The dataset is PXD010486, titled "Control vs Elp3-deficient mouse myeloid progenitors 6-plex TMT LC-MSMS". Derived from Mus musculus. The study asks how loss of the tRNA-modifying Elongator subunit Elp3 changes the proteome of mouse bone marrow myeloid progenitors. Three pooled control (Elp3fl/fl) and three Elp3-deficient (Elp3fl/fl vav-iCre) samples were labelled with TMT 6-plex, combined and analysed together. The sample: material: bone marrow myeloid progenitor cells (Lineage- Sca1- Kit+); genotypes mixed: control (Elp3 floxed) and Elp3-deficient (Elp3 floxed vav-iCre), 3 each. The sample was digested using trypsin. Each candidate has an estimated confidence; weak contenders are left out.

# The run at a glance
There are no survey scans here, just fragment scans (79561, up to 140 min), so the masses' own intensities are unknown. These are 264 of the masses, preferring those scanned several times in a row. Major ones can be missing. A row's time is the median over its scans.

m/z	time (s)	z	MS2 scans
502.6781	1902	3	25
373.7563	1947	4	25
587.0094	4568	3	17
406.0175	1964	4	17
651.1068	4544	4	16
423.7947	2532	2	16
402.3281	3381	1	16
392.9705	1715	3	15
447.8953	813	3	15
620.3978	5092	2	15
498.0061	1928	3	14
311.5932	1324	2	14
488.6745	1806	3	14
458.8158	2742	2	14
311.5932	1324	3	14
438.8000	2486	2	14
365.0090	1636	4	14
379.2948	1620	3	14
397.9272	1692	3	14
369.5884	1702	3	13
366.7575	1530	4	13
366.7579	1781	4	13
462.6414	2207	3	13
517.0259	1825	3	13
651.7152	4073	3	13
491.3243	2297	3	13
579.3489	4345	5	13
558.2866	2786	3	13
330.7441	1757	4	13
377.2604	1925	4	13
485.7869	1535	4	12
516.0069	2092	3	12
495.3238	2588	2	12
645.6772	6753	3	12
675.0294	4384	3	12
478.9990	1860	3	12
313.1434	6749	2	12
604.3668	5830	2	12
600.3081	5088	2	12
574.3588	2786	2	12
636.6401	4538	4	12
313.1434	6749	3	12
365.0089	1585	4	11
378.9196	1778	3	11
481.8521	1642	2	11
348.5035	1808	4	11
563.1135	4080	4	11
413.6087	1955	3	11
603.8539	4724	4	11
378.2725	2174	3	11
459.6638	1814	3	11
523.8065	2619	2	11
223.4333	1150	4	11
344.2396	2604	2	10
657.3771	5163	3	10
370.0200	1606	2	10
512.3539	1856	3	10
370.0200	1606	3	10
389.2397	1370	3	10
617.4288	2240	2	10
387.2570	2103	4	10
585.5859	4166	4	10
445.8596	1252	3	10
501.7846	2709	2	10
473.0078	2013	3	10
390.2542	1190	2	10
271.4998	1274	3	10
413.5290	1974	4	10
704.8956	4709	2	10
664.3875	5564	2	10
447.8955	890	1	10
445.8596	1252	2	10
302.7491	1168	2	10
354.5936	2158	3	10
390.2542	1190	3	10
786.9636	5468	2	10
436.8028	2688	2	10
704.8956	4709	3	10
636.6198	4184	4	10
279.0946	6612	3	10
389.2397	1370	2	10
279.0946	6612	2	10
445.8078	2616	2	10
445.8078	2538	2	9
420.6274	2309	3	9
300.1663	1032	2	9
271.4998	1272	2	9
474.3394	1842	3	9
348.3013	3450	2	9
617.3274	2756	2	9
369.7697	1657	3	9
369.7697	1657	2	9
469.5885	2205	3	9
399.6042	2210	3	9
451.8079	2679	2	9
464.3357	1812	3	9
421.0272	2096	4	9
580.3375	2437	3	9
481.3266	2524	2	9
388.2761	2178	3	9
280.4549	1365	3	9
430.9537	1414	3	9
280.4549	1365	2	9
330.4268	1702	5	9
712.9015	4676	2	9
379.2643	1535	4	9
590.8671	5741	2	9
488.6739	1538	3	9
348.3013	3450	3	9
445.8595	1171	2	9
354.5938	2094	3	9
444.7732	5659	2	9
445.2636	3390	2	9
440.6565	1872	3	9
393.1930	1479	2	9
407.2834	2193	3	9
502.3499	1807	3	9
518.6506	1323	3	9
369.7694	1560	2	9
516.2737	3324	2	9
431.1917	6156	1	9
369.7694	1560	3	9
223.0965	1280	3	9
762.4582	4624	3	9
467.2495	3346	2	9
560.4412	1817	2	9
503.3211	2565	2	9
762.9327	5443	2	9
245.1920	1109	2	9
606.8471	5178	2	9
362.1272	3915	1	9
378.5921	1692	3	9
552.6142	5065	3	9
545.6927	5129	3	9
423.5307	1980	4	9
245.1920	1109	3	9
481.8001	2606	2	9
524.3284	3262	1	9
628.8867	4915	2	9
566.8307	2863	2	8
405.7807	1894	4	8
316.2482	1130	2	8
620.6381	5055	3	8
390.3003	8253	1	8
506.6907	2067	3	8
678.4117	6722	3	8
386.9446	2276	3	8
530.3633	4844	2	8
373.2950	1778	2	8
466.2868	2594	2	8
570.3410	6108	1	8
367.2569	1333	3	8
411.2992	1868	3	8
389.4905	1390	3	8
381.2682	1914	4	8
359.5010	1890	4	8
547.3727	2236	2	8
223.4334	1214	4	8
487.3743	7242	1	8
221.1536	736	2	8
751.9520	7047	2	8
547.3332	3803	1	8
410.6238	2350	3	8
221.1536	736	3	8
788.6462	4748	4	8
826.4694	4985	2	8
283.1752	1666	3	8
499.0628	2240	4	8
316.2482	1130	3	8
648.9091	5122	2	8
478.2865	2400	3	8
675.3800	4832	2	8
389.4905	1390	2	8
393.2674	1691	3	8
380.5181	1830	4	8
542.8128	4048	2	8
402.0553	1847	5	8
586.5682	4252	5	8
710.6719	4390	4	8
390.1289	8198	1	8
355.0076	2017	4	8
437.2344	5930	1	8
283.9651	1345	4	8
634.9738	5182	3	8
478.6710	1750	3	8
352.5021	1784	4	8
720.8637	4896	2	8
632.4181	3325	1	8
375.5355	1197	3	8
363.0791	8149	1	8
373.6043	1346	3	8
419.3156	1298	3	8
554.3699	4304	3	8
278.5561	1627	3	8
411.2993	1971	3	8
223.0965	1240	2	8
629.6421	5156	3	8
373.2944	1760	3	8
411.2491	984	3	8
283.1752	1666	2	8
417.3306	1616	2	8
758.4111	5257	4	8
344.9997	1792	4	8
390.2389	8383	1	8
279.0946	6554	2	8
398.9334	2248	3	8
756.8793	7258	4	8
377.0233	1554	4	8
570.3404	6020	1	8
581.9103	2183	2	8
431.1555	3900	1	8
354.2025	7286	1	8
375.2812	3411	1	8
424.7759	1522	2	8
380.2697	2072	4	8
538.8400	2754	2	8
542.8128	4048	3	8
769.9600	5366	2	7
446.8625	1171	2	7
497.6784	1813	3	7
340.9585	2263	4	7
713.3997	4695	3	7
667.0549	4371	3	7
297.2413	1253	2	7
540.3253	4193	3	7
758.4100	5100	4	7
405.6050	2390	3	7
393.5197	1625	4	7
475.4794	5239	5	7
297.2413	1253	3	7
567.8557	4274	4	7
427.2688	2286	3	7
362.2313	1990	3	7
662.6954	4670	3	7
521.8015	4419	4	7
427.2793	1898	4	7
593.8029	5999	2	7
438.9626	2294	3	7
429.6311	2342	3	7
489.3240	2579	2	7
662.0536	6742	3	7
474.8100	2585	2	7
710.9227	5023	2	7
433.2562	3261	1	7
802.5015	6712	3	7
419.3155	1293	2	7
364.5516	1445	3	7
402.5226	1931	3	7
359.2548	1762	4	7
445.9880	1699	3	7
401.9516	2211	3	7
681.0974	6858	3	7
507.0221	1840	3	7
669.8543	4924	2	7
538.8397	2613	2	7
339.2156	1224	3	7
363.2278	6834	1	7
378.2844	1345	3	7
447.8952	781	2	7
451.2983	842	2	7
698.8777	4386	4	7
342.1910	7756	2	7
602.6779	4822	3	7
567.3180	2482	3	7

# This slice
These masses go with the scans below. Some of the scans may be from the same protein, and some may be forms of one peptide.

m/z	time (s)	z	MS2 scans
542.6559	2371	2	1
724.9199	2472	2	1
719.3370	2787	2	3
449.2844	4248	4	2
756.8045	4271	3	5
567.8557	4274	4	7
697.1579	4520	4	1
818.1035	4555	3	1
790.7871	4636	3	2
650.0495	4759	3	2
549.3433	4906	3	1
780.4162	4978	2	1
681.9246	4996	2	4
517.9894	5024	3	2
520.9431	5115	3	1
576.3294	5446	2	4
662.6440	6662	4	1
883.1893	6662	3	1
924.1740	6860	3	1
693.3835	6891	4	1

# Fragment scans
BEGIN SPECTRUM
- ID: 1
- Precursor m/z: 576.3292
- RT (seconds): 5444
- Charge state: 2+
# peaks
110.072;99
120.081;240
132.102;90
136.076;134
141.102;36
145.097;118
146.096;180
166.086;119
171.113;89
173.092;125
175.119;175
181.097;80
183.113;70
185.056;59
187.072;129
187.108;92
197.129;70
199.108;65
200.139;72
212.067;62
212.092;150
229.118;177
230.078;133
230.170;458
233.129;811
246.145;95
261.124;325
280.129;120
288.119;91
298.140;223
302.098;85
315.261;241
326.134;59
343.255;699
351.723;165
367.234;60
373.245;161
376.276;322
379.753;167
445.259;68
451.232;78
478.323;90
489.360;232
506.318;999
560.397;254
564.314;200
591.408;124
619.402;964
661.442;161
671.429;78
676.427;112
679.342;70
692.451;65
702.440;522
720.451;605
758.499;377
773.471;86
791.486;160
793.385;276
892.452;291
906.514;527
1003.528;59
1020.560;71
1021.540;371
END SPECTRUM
Explained peaks: 132.102 = y1 | 246.145 = y2 | 343.255 = b1 | 506.318 = b2 | 619.402 = b3 | 720.451 = b4 | 791.486 = b5 | 906.514 = b6 | 1020.560 = b7 | 229.118 = y2-NH3 | 702.440 = b4-H2O | 773.471 = b5-H2O | 1003.528 = b7-NH3 | 315.261 = a1 | 478.323 = a2 | 591.408 = a3 | 692.451 = a4 | 145.097 = int. TA-CO | 173.092 = int. TA | 187.072 = int. AD | 230.078 = int. DN | 288.119 = int. TAD | 136.076 = imm. Y | 230.170 = intact tag
Peptide: [+229.1629]-IYLTADNL
Probability: 99%
Other contenders: none close

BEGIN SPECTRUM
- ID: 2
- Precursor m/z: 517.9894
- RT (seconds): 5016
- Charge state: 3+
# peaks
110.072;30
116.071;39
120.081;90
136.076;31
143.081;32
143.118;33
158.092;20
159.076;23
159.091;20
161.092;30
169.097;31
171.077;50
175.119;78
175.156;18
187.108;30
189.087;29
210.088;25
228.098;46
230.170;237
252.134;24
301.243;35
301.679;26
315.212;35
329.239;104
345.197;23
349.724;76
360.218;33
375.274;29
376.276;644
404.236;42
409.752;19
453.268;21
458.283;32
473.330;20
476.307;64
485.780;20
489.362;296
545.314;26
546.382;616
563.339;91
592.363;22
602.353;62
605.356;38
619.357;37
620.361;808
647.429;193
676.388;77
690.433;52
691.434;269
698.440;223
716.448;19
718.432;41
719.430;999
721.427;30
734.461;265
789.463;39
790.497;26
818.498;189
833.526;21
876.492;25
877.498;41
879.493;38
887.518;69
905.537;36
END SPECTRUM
Explained peaks: 376.276 = y1 | 489.362 = y2 | 546.382 = y3 | 647.429 = y4 | 734.461 = y5 | 833.526 = y6 | 329.239 = b1 | 476.307 = b2 | 563.339 = b3 | 620.361 = b4 | 719.430 = b5 | 818.498 = b6 | 905.537 = b7 | 315.212 = y4-H2O^2+ | 716.448 = y5-H2O | 602.353 = b4-H2O | 887.518 = b7-H2O | 301.243 = a1 | 592.363 = a4 | 691.434 = a5 | 790.497 = a6 | 159.076 = int. TG | 161.092 = int. ST-CO | 169.097 = int. VS-H2O | 171.077 = int. ST-H2O | 187.108 = int. VS | 189.087 = int. ST | 120.081 = imm. F | 230.170 = intact tag
Peptide: [+229.1629]-VFSGVVSTGLK[+229.1629]
Probability: 99%
Other contenders: none close

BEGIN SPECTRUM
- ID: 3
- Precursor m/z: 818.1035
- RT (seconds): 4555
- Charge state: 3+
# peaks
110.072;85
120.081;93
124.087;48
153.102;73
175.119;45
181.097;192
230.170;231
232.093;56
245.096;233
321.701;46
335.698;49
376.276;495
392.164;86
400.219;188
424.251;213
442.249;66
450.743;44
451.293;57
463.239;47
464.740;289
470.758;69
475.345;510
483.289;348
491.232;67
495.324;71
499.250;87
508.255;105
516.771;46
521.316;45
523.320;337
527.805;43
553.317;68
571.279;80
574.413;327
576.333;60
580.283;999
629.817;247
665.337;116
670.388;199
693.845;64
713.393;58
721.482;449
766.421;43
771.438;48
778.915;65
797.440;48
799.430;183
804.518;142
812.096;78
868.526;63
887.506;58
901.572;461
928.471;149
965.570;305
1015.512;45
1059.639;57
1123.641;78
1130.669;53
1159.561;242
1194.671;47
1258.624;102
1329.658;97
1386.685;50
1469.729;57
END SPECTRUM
Explained peaks: none made
Peptide: unassigned

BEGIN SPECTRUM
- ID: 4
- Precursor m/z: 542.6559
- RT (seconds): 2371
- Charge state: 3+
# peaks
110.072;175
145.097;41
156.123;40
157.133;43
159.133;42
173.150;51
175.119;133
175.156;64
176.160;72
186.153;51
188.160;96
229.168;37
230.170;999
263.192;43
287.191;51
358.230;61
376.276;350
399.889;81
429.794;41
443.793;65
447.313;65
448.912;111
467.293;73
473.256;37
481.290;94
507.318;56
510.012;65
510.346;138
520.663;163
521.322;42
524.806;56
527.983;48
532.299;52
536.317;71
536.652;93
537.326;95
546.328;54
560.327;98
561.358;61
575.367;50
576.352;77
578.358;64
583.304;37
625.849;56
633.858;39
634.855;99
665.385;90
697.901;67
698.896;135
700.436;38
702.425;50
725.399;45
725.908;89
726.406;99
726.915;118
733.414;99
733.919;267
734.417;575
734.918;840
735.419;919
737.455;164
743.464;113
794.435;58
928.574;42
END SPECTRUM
Explained peaks: 376.276 = y1 | 507.318 = y2 | 578.358 = y3 | 665.385 = y4 | 794.435 = y5 | 576.352 = y6^2+ | 287.191 = b1 | 481.290 = b5^2+ | 524.806 = b6^2+ | 560.327 = b7^2+ | 625.849 = b8^2+ | 536.652 = p-H2O^3+ | 230.170 = intact tag
Peptide: [+229.1629]-GTSK[+229.1629]ESAMK[+229.1629]
Probability: 90%
Other contenders: none close

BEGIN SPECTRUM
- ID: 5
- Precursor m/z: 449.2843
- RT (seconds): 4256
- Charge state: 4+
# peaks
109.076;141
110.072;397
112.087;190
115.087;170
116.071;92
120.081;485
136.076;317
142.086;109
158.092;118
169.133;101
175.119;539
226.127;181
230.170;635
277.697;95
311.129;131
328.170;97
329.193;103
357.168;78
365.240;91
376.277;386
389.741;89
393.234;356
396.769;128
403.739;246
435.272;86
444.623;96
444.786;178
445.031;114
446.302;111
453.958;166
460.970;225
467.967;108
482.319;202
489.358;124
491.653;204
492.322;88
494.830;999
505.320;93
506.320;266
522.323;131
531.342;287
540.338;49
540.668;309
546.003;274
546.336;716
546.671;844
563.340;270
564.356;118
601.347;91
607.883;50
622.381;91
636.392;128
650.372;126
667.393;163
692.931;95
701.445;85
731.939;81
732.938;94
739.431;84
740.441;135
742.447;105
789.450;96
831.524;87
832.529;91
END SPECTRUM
Explained peaks: 175.119 = y1 | 435.272 = y3 | 396.769 = y4^2+ | 446.302 = y5^2+ | 494.830 = y6^2+ | 701.445 = y10^2+ | 467.967 = y10^3+ | 393.234 = b1 | 506.320 = b2 | 563.340 = b3 | 650.372 = b4 | 403.739 = b5^2+ | 453.958 = b8^3+ | 491.653 = b9^3+ | 540.668 = b10^3+ | 158.092 = y1-NH3 | 607.883 = y8-NH3^2+ | 636.392 = y9-NH3^2+ | 692.931 = y10-NH3^2+ | 789.450 = b5-NH3 | 365.240 = a1 | 622.381 = a4 | 444.786 = p-H2O^4+ | 445.031 = p-NH3^4+ | 112.087 = imm. R-NH3 | 120.081 = imm. F | 136.076 = imm. Y | 230.170 = intact tag
Peptide: [+229.1629]-YLGSRPVK[+229.1629]LFR
Probability: 99%
Other contenders: none close

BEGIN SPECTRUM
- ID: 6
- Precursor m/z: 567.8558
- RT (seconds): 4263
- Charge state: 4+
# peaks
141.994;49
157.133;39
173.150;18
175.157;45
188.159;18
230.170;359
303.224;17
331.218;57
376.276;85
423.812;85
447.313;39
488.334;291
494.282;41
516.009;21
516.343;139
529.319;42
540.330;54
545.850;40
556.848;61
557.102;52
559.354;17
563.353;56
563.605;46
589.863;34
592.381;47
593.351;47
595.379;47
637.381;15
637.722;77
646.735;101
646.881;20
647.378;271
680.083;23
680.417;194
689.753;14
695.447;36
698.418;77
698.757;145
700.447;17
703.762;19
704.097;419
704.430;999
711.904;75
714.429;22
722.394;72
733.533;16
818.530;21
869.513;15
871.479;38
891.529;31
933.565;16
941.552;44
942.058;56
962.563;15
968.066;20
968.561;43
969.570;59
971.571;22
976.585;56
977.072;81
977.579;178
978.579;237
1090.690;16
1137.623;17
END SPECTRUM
Explained peaks: 376.276 = y1 | 733.533 = y2 | 423.812 = y3^2+ | 488.334 = y4^2+ | 1090.690 = y5 | 545.850 = y5^2+ | 595.379 = y6^2+ | 516.343 = y7^3+ | 559.354 = y8^3+ | 592.381 = y9^3+ | 646.735 = y10^3+ | 331.218 = b1 | 494.282 = b2 | 593.351 = b3 | 722.394 = b4 | 540.330 = b5^2+ | 589.863 = b6^2+ | 647.378 = b7^2+ | 711.904 = b8^2+ | 303.224 = a1 | 563.353 = p-H2O^4+ | 563.605 = p-NH3^4+ | 230.170 = intact tag
Peptide: [+229.1629]-TYVEK[+229.1629]VDELK[+229.1629]K[+229.1629]
Probability: 99%
Other contenders: none close

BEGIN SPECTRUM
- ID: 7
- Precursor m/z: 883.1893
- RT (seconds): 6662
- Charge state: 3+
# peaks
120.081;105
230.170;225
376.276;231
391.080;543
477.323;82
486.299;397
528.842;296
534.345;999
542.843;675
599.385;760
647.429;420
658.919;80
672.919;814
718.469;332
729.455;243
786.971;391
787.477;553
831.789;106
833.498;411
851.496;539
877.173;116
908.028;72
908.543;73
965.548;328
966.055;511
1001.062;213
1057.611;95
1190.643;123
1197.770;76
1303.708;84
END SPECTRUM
Explained peaks: 376.276 = y1 | 477.323 = y2 | 534.345 = y3 | 647.429 = y4 | 718.469 = y5 | 833.498 = y6 | 1190.643 = y9 | 486.299 = b5^2+ | 542.843 = b6^2+ | 1197.770 = b7 | 599.385 = b7^2+ | 672.919 = b8^2+ | 729.455 = b9^2+ | 786.971 = b10^2+ | 851.496 = b11^2+ | 908.028 = b12^2+ | 965.548 = b13^2+ | 1001.062 = b14^2+ | 1057.611 = b15^2+ | 877.173 = p-H2O^3+ | 120.081 = imm. F | 230.170 = intact tag | 787.477 = b10^2+ iso1 | 966.055 = b13^2+ iso1
Peptide: [+229.1629]-EK[+229.1629]APSIIFIDELDAIGTK[+229.1629]
Probability: 99%
Other contenders: none close

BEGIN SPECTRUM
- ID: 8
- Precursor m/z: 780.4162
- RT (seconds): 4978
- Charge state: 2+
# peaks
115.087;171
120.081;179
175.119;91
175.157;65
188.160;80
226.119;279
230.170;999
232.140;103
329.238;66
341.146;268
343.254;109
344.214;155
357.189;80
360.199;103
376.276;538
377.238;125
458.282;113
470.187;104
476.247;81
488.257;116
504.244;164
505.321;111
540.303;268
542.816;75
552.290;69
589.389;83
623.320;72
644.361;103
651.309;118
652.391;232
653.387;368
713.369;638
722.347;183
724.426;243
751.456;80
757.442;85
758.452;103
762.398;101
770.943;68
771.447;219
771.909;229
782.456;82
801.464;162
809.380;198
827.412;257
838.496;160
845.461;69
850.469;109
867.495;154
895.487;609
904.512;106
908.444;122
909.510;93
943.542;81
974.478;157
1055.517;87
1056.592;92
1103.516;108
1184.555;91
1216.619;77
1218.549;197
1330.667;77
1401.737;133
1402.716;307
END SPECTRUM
Explained peaks: 376.276 = y1 | 505.321 = y2 | 652.391 = y3 | 751.456 = y4 | 838.496 = y5 | 909.510 = y6 | 1056.592 = y7 | 1216.619 = y8 | 344.214 = b1 | 504.244 = b2 | 651.309 = b3 | 722.347 = b4 | 809.380 = b5 | 908.444 = b6 | 1055.517 = b7 | 1184.555 = b8 | 476.247 = a2 | 623.320 = a3 | 771.909 = p-NH3^2+ | 120.081 = imm. F | 230.170 = intact tag
Peptide: [+229.1629]-NC[+57.0215]FASVFEK[+229.1629]
Probability: 99%
Other contenders: none close

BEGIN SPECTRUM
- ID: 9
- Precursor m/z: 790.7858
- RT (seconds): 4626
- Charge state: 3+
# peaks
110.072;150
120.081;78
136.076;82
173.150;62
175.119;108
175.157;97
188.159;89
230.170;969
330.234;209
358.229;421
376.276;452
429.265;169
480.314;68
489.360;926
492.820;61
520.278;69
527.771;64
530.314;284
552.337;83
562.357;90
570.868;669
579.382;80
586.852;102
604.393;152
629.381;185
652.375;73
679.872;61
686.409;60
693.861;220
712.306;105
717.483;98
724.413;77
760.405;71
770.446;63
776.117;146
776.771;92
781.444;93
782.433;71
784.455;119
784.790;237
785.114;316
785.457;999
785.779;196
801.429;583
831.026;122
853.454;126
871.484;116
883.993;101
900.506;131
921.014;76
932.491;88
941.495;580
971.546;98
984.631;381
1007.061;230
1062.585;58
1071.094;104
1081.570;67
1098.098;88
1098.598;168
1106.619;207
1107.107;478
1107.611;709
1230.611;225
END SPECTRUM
Explained peaks: 376.276 = y1 | 489.360 = y2 | 604.393 = y3 | 984.631 = y7 | 492.820 = y7^2+ | 570.868 = y8^2+ | 785.457 = y12^2+ | 871.484 = y14^2+ | 921.014 = y15^2+ | 971.546 = y16^2+ | 1007.061 = y17^2+ | 358.229 = b1 | 429.265 = b2 | 530.314 = b3 | 629.381 = b4 | 686.409 = b5 | 801.429 = b6 | 900.506 = b7 | 1230.611 = b10 | 693.861 = b11^2+ | 883.993 = b15^2+ | 941.495 = b16^2+ | 562.357 = y8-NH3^2+ | 932.491 = b16-H2O^2+ | 330.234 = a1 | 784.790 = p-H2O^3+ | 785.114 = p-NH3^3+ | 230.170 = intact tag
Peptide: [+229.1629]-QATVGDVNTDRPGLLDLK[+229.1629]
Probability: 99%
Other contenders: none close

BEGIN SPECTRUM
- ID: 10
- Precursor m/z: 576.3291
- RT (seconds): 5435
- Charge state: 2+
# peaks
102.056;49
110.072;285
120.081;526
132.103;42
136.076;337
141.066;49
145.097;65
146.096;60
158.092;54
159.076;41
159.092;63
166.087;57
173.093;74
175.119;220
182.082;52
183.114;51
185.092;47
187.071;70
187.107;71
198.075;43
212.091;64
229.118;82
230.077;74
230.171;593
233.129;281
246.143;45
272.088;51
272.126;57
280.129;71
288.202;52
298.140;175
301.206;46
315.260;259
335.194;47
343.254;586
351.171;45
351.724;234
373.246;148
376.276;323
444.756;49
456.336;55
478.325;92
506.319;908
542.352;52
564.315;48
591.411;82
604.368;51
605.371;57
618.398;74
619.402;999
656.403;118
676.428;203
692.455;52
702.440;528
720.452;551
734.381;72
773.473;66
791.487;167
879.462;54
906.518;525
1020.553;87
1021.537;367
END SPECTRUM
The same precursor as scan 1 and at about the same time. Shared peaks include scan 1's b2, b3, b4, b5, b6, b7, y1 and y2.
Explained peaks: 132.103 = y1 | 246.143 = y2 | 343.254 = b1 | 506.319 = b2 | 619.402 = b3 | 720.452 = b4 | 791.487 = b5 | 906.518 = b6 | 1020.553 = b7 | 229.118 = y2-NH3 | 702.440 = b4-H2O | 773.473 = b5-H2O | 315.260 = a1 | 478.325 = a2 | 591.411 = a3 | 692.455 = a4 | 145.097 = int. TA-CO | 159.076 = int. AD-CO | 173.093 = int. TA | 187.071 = int. AD | 230.077 = int. DN | 136.076 = imm. Y | 230.171 = intact tag
Peptide: [+229.1629]-IYLTADNL
Probability: 99%
Other contenders: none close

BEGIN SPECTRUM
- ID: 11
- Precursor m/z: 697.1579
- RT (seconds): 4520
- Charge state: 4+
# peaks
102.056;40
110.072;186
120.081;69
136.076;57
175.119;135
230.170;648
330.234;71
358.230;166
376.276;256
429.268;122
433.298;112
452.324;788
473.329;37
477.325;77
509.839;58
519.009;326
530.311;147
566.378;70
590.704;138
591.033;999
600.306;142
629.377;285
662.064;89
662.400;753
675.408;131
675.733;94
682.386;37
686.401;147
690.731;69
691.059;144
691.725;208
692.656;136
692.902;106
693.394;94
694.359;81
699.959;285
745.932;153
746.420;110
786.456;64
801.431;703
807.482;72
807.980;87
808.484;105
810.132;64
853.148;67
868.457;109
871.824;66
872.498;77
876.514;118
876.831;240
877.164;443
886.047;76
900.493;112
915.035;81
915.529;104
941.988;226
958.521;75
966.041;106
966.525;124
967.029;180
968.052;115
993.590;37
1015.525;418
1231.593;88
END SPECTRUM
Against scan 9, the neutral mass is about 415.27 Da heavier. Recurring here: scan 9's b1, b2, b3, b4, b5, b6, b7 and y1.
Explained peaks: 376.276 = y1 | 433.298 = y2 | 452.324 = y4^2+ | 509.839 = y5^2+ | 566.378 = y6^2+ | 699.959 = y9^2+ | 519.009 = y10^3+ | 886.047 = y12^2+ | 591.033 = y12^3+ | 662.400 = y14^3+ | 786.456 = y18^3+ | 810.132 = y19^3+ | 358.230 = b1 | 429.268 = b2 | 530.311 = b3 | 629.377 = b4 | 686.401 = b5 | 801.431 = b6 | 900.493 = b7 | 1015.525 = b8 | 1231.593 = b10 | 694.359 = b11^2+ | 941.988 = b16^2+ | 330.234 = a1 | 872.498 = a7 | 692.656 = p-H2O^4+ | 692.902 = p-NH3^4+ | 230.170 = intact tag
Peptide: [+229.1629]-QATVGDVN[+0.9840]TDRPGLLDLK[+229.1629]GK[+229.1629]
Probability: 99%
Other contenders: none close

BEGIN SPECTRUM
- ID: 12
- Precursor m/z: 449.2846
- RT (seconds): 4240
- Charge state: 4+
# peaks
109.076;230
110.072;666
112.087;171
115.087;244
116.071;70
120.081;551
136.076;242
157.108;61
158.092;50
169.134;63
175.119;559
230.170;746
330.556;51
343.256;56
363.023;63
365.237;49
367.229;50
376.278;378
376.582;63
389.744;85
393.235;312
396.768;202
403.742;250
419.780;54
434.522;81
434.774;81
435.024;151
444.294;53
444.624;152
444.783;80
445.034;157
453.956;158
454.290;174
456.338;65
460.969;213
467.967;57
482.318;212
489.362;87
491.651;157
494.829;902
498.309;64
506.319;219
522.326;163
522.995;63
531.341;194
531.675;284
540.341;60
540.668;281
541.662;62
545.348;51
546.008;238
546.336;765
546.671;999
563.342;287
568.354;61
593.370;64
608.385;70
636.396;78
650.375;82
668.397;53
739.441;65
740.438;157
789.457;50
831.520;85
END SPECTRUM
Same precursor as scan 5 and at about the same time. The peaks in common include that scan's b5^2+, b8^3+, b9^3+, b10^3+, y1, y4^2+, y6^2+ and y10^3+.
Explained peaks: 175.119 = y1 | 396.768 = y4^2+ | 494.829 = y6^2+ | 467.967 = y10^3+ | 393.235 = b1 | 506.319 = b2 | 563.342 = b3 | 650.375 = b4 | 403.742 = b5^2+ | 453.956 = b8^3+ | 491.651 = b9^3+ | 540.668 = b10^3+ | 157.108 = y1-H2O | 158.092 = y1-NH3 | 636.396 = y9-NH3^2+ | 789.457 = b5-NH3 | 365.237 = a1 | 444.783 = p-H2O^4+ | 445.034 = p-NH3^4+ | 112.087 = imm. R-NH3 | 120.081 = imm. F | 136.076 = imm. Y | 230.170 = intact tag | 454.290 = b8^3+ iso1
Peptide: [+229.1629]-YLGSRPVK[+229.1629]LFR
Probability: 99%
Other contenders: none close

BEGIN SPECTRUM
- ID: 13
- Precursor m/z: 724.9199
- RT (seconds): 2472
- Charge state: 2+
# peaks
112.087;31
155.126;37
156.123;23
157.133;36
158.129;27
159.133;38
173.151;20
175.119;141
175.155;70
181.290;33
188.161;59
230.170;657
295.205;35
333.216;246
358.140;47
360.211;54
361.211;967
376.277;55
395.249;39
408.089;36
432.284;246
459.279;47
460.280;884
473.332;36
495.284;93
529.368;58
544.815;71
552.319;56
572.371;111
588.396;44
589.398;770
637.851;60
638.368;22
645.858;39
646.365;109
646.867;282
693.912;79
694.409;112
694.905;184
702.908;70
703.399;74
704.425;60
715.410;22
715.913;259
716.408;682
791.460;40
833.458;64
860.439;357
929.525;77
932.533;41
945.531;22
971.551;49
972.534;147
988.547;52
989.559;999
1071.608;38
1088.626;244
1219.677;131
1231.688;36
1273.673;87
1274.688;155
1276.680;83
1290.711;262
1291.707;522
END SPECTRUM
Explained peaks: 175.119 = y1 | 589.398 = y3 | 704.425 = y4 | 791.460 = y5 | 989.559 = y7 | 495.284 = y7^2+ | 1088.626 = y8 | 544.815 = y8^2+ | 361.211 = b1 | 460.280 = b2 | 860.439 = b6 | 572.371 = y3-NH3 | 971.551 = y7-H2O | 972.534 = y7-NH3 | 1071.608 = y8-NH3 | 333.216 = a1 | 432.284 = a2 | 715.913 = p-H2O^2+ | 716.408 = p-NH3^2+ | 112.087 = imm. R-NH3 | 230.170 = intact tag
Peptide: [+229.1629]-MVPTSDK[+229.1629]GR
Probability: 99%
Other contenders: none close

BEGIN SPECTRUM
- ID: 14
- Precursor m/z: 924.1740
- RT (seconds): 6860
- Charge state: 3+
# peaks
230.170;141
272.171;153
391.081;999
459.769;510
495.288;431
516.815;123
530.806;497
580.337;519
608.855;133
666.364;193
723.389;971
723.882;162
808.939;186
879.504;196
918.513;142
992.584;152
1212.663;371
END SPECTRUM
Explained peaks: 272.171 = y2 | 879.504 = y7 | 992.584 = y8 | 1212.663 = y10 | 918.513 = b4 | 459.769 = b4^2+ | 495.288 = b5^2+ | 530.806 = b6^2+ | 580.337 = b7^2+ | 608.855 = b8^2+ | 666.364 = b9^2+ | 723.389 = b10^2+ | 230.170 = intact tag
Peptide: [+229.1629]-K[+229.1629]DTDAAVGDNIGYITFVLFPR
Probability: 99%
Other contenders: none close

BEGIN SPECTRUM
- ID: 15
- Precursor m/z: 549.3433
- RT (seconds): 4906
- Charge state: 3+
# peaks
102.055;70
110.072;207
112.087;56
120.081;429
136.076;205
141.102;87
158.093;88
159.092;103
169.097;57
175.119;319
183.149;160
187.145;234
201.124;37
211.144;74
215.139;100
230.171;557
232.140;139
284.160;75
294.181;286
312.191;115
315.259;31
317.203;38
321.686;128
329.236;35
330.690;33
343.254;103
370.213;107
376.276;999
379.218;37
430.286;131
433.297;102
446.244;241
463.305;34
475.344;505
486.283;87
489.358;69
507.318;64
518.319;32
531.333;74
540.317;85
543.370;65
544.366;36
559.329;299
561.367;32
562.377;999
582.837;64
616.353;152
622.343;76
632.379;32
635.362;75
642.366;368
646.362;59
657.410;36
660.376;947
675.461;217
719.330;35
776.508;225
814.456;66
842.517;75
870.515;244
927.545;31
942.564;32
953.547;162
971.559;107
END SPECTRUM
Explained peaks: 376.276 = y1 | 475.344 = y2 | 562.377 = y3 | 675.461 = y4 | 776.508 = y5 | 317.203 = b1 | 446.244 = b2 | 559.329 = b3 | 660.376 = b4 | 870.515 = b6 | 971.559 = b7 | 544.366 = y3-H2O | 642.366 = b4-H2O | 953.547 = b7-H2O | 531.333 = a3 | 632.379 = a4 | 842.517 = a6 | 183.149 = int. PI-CO | 187.145 = int. IT-CO | 201.124 = int. IS | 211.144 = int. PI | 215.139 = int. IT | 294.181 = int. ITP-H2O | 312.191 = int. ITP | 102.055 = imm. E | 230.171 = intact tag
Peptide: [+229.1629]-SEITPITISVK[+229.1629]
Probability: 99%
Other contenders: none close

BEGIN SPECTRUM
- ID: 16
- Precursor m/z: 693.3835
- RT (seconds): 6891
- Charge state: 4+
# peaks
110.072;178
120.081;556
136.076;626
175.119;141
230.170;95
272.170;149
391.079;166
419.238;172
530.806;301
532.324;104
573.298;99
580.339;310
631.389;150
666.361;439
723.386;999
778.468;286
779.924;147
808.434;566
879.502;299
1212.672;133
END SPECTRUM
The same neutral mass as scan 14, in a different charge state. Shared peaks include scan 14's b6^2+, b7^2+, b9^2+, b10^2+, y2, y7 and y10.
Explained peaks: 175.119 = y1 | 272.170 = y2 | 419.238 = y3 | 532.324 = y4 | 631.389 = y5 | 778.468 = y6 | 879.502 = y7 | 1212.672 = y10 | 530.806 = b6^2+ | 580.339 = b7^2+ | 666.361 = b9^2+ | 723.386 = b10^2+ | 779.924 = b11^2+ | 808.434 = b12^2+ | 120.081 = imm. F | 136.076 = imm. Y | 230.170 = intact tag
Peptide: [+229.1629]-K[+229.1629]DTDAAVGDNIGYITFVLFPR
Probability: 99%
Other contenders: none close

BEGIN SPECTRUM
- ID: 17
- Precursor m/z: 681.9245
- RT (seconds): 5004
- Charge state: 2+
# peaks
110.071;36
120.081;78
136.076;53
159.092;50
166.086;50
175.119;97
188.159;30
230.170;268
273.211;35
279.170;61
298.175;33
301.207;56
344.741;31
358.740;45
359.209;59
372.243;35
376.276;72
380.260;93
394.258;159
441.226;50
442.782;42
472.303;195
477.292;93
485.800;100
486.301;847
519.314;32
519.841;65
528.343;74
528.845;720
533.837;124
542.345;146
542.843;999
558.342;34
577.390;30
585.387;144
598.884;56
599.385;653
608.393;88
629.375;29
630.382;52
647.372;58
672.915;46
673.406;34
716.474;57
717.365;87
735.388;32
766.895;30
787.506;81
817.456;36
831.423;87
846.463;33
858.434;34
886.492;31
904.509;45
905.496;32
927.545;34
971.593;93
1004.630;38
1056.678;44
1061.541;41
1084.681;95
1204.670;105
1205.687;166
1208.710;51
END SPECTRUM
Compared with scan 7, the neutral mass is about 1284.71 Da lighter. Recurring here: scan 7's b5^2+, b6^2+ and b7^2+.
Explained peaks: 166.086 = y1 | 279.170 = y2 | 647.372 = y6 | 1004.630 = y7 | 359.209 = b1 | 716.474 = b2 | 787.506 = b3 | 442.782 = b4^2+ | 971.593 = b5 | 486.301 = b5^2+ | 1084.681 = b6 | 542.843 = b6^2+ | 599.385 = b7^2+ | 477.292 = b5-H2O^2+ | 533.837 = b6-H2O^2+ | 1056.678 = a6 | 672.915 = p-H2O^2+ | 673.406 = p-NH3^2+ | 298.175 = int. PSI | 120.081 = imm. F | 230.170 = intact tag
Peptide: [+229.1629]-EK[+229.1629]APSIIF
Probability: 99%
Other contenders: none close

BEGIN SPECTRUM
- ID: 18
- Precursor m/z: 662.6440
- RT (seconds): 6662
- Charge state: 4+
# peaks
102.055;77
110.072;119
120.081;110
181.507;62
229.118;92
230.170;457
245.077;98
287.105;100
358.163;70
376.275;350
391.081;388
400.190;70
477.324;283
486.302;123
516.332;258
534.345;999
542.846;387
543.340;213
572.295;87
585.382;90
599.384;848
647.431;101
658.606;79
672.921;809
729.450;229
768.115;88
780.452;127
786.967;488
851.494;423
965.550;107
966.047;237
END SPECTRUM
The same neutral mass as scan 7, at another charge and at about the same time. Recurring here: that scan's b9^2+, b10^2+, b11^2+, b13^2+, y1, y2, y3 and y4.
Explained peaks: 376.275 = y1 | 477.324 = y2 | 534.345 = y3 | 647.431 = y4 | 486.302 = b5^2+ | 542.846 = b6^2+ | 599.384 = b7^2+ | 672.921 = b8^2+ | 729.450 = b9^2+ | 786.967 = b10^2+ | 851.494 = b11^2+ | 965.550 = b13^2+ | 516.332 = y3-H2O | 229.118 = int. ID | 245.077 = int. DE | 358.163 = int. IDE | 102.055 = imm. E | 120.081 = imm. F | 230.170 = intact tag | 966.047 = b13^2+ iso1
Peptide: [+229.1629]-EK[+229.1629]APSIIFIDELDAIGTK[+229.1629]
Probability: 99%
Other contenders: none close

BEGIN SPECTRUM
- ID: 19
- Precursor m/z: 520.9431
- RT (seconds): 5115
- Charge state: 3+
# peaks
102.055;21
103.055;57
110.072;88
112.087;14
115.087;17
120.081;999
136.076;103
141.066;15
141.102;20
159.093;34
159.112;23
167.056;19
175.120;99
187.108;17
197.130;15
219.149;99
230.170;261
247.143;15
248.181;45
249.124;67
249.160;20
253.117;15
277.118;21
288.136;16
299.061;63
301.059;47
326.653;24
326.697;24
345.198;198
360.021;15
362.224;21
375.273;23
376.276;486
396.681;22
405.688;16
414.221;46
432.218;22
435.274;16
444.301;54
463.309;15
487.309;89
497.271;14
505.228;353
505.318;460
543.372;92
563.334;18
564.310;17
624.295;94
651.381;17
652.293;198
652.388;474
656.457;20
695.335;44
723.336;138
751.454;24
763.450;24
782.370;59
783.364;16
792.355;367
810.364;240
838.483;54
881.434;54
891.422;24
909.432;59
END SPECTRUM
Against scan 8, this peptide measures about 0.99 Da heavier. The peaks in common include that scan's y1, y2, y3, y4 and y5. Shifted by that mass: scan 8's b1 to 345.198, b2 to 505.228, b3 to 652.293, b4 to 723.336, b5 to 810.364.
Explained peaks: 376.276 = y1 | 505.318 = y2 | 652.388 = y3 | 326.697 = y3^2+ | 751.454 = y4 | 838.483 = y5 | 345.198 = b1 | 505.228 = b2 | 652.293 = b3 | 723.336 = b4 | 810.364 = b5 | 909.432 = b6 | 487.309 = y2-H2O | 792.355 = b5-H2O | 891.422 = b6-H2O | 624.295 = a3 | 695.335 = a4 | 782.370 = a5 | 881.434 = a6 | 159.112 = int. SV-CO | 187.108 = int. SV | 219.149 = int. VF-CO | 247.143 = int. VF | 249.124 = int. FE-CO | 277.118 = int. FE | 102.055 = imm. E | 120.081 = imm. F | 230.170 = intact tag
Peptide: [+229.1629]-N[+0.9840]C[+57.0215]FASVFEK[+229.1629]
Probability: 99%
Other contenders: none close

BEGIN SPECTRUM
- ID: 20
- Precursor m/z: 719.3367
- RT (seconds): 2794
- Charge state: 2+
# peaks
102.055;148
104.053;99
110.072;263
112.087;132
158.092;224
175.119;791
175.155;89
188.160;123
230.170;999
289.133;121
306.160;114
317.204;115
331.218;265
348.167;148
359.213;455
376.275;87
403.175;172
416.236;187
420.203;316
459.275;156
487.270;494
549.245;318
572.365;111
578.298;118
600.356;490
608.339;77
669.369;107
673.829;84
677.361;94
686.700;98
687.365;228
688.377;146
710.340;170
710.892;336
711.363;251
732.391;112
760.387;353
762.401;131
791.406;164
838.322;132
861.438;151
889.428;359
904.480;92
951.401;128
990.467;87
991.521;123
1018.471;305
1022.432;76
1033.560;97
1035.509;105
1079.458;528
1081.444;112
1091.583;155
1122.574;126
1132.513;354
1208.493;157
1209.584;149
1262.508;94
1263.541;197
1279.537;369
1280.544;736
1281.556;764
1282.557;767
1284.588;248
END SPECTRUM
Explained peaks: 175.119 = y1 | 306.160 = y2 | 420.203 = y3 | 549.245 = y4 | 838.322 = y6 | 951.401 = y7 | 1022.432 = y8 | 1079.458 = y9 | 359.213 = b1 | 416.236 = b2 | 487.270 = b3 | 600.356 = b4 | 760.387 = b5 | 889.428 = b6 | 1018.471 = b7 | 1132.513 = b8 | 158.092 = y1-NH3 | 289.133 = y2-NH3 | 403.175 = y3-NH3 | 331.218 = a1 | 459.275 = a3 | 572.365 = a4 | 732.391 = a5 | 861.438 = a6 | 102.055 = imm. E | 104.053 = imm. M | 112.087 = imm. R-NH3 | 230.170 = intact tag
Peptide: [+229.1629]-EGALC[+57.0215]EENMR
Probability: 99%
Other contenders: none close

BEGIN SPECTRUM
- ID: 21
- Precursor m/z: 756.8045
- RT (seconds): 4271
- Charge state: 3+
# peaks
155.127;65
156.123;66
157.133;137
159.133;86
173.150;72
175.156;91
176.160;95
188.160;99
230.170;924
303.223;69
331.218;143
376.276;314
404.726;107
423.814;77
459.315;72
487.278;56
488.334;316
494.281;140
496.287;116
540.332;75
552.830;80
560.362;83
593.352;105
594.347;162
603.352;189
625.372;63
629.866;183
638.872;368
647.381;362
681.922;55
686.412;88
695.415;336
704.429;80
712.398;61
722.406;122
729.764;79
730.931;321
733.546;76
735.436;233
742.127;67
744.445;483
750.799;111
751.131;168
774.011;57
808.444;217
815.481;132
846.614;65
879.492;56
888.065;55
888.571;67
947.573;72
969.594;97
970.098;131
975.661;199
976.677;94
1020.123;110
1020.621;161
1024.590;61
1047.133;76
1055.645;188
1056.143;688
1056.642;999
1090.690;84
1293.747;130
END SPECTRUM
The same neutral mass as scan 6, in a different charge state and at about the same time. Recurring here: scan 6's b4, b5^2+, b7^2+, y1, y2, y3^2+, y4^2+ and y5.
Explained peaks: 376.276 = y1 | 733.546 = y2 | 846.614 = y3 | 423.814 = y3^2+ | 975.661 = y4 | 488.334 = y4^2+ | 1090.690 = y5 | 774.011 = y7^2+ | 888.065 = y9^2+ | 969.594 = y10^2+ | 331.218 = b1 | 494.281 = b2 | 593.352 = b3 | 722.406 = b4 | 540.332 = b5^2+ | 1293.747 = b7 | 647.381 = b7^2+ | 638.872 = b7-NH3^2+ | 303.223 = a1 | 750.799 = p-H2O^3+ | 751.131 = p-NH3^3+ | 230.170 = intact tag | 888.571 = y9^2+ iso1 | 970.098 = y10^2+ iso1
Peptide: [+229.1629]-TYVEK[+229.1629]VDELK[+229.1629]K[+229.1629]
Probability: 99%
Other contenders: none close

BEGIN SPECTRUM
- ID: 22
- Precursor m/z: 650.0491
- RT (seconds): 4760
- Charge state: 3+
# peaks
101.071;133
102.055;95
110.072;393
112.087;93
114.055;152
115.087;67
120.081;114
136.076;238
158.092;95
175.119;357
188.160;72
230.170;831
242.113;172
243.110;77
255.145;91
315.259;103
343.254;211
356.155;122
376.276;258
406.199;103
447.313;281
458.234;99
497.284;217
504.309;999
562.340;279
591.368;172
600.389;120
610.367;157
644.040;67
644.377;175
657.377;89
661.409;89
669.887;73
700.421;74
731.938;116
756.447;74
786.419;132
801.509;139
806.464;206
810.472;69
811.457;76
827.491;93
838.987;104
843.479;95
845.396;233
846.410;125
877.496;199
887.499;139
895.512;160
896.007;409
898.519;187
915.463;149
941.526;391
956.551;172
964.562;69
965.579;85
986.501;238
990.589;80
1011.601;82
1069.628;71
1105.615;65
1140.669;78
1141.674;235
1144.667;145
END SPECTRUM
Explained peaks: 175.119 = y1 | 497.284 = y5 | 610.367 = y6 | 504.309 = y10^2+ | 114.055 = b1 | 242.113 = b2 | 356.155 = b3 | 941.526 = b6 | 669.887 = b10^2+ | 810.472 = b13^2+ | 838.987 = b14^2+ | 158.092 = y1-NH3 | 255.145 = y2-NH3 | 806.464 = y8-NH3 | 877.496 = y9-NH3 | 990.589 = y10-NH3 | 1105.615 = y11-NH3 | 731.938 = y12-NH3^2+ | 644.040 = p-H2O^3+ | 644.377 = p-NH3^3+ | 700.421 = int. NLK[+229.1629]D | 101.071 = imm. Q | 112.087 = imm. R-NH3 | 230.170 = intact tag
Peptide: [+42.0106]-AQNLK[+229.1629]DLAGRLPAGPR
Probability: 99%
Other contenders: none close

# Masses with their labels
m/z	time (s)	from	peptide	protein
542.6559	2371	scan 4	[+229.1629]-GTSK[+229.1629]ESAMK[+229.1629]	Dbi
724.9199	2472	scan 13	[+229.1629]-MVPTSDK[+229.1629]GR	Eef2
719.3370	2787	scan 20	[+229.1629]-EGALC[+57.0215]EENMR	Eef2
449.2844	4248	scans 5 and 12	[+229.1629]-YLGSRPVK[+229.1629]LFR	Sf3b3
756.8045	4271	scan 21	[+229.1629]-TYVEK[+229.1629]VDELK[+229.1629]K[+229.1629]	Dbi
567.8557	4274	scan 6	[+229.1629]-TYVEK[+229.1629]VDELK[+229.1629]K[+229.1629]	Dbi
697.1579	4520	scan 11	[+229.1629]-QATVGDVN[+0.9840]TDRPGLLDLK[+229.1629]GK[+229.1629]	Dbi
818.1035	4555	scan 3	not assigned	-
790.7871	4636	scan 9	[+229.1629]-QATVGDVNTDRPGLLDLK[+229.1629]	Dbi
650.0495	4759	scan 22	[+42.0106]-AQNLK[+229.1629]DLAGRLPAGPR	Phb2
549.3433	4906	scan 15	[+229.1629]-SEITPITISVK[+229.1629]	Acat1
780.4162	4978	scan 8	[+229.1629]-NC[+57.0215]FASVFEK[+229.1629]	Arpc2
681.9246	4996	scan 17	[+229.1629]-EK[+229.1629]APSIIF	Psmc3
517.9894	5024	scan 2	[+229.1629]-VFSGVVSTGLK[+229.1629]	Eef2
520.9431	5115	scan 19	[+229.1629]-N[+0.9840]C[+57.0215]FASVFEK[+229.1629]	Arpc2
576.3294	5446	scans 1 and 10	[+229.1629]-IYLTADNL	Phb2
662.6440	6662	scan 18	[+229.1629]-EK[+229.1629]APSIIFIDELDAIGTK[+229.1629]	Psmc3
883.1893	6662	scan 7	[+229.1629]-EK[+229.1629]APSIIFIDELDAIGTK[+229.1629]	Psmc3
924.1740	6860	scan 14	[+229.1629]-K[+229.1629]DTDAAVGDNIGYITFVLFPR	Arpc2
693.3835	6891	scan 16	[+229.1629]-K[+229.1629]DTDAAVGDNIGYITFVLFPR	Arpc2

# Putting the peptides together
- Scans 1, 10 and 22: 2 peptides of Prohibitin-2 (Phb2, O35129). These scans cover residues 2-17 and 271-278 of its 299 residues.
- Scans 2, 13 and 20: 3 peptides of Elongation factor 2 (Eef2, P58252). These scans cover residues 401-409, 416-426 and 689-698 of its 858 residues.
- Scans 4, 6, 9, 11 and 21: 4 peptides of Acyl-CoA-binding protein (Dbi, P31786). These scans cover residues 34-53 and 64-83 of its 87 residues.
- Scans 7, 17 and 18: 2 peptides of 26S proteasome regulatory subunit 6A (Psmc3, O88685). These scans cover residues 280-297 of its 442 residues.
- Scans 8, 14, 16 and 19: 2 peptides of Actin-related protein 2/3 complex subunit 2 (Arpc2, Q9CVB6). These scans cover residues 119-127 and 210-230 of its 300 residues.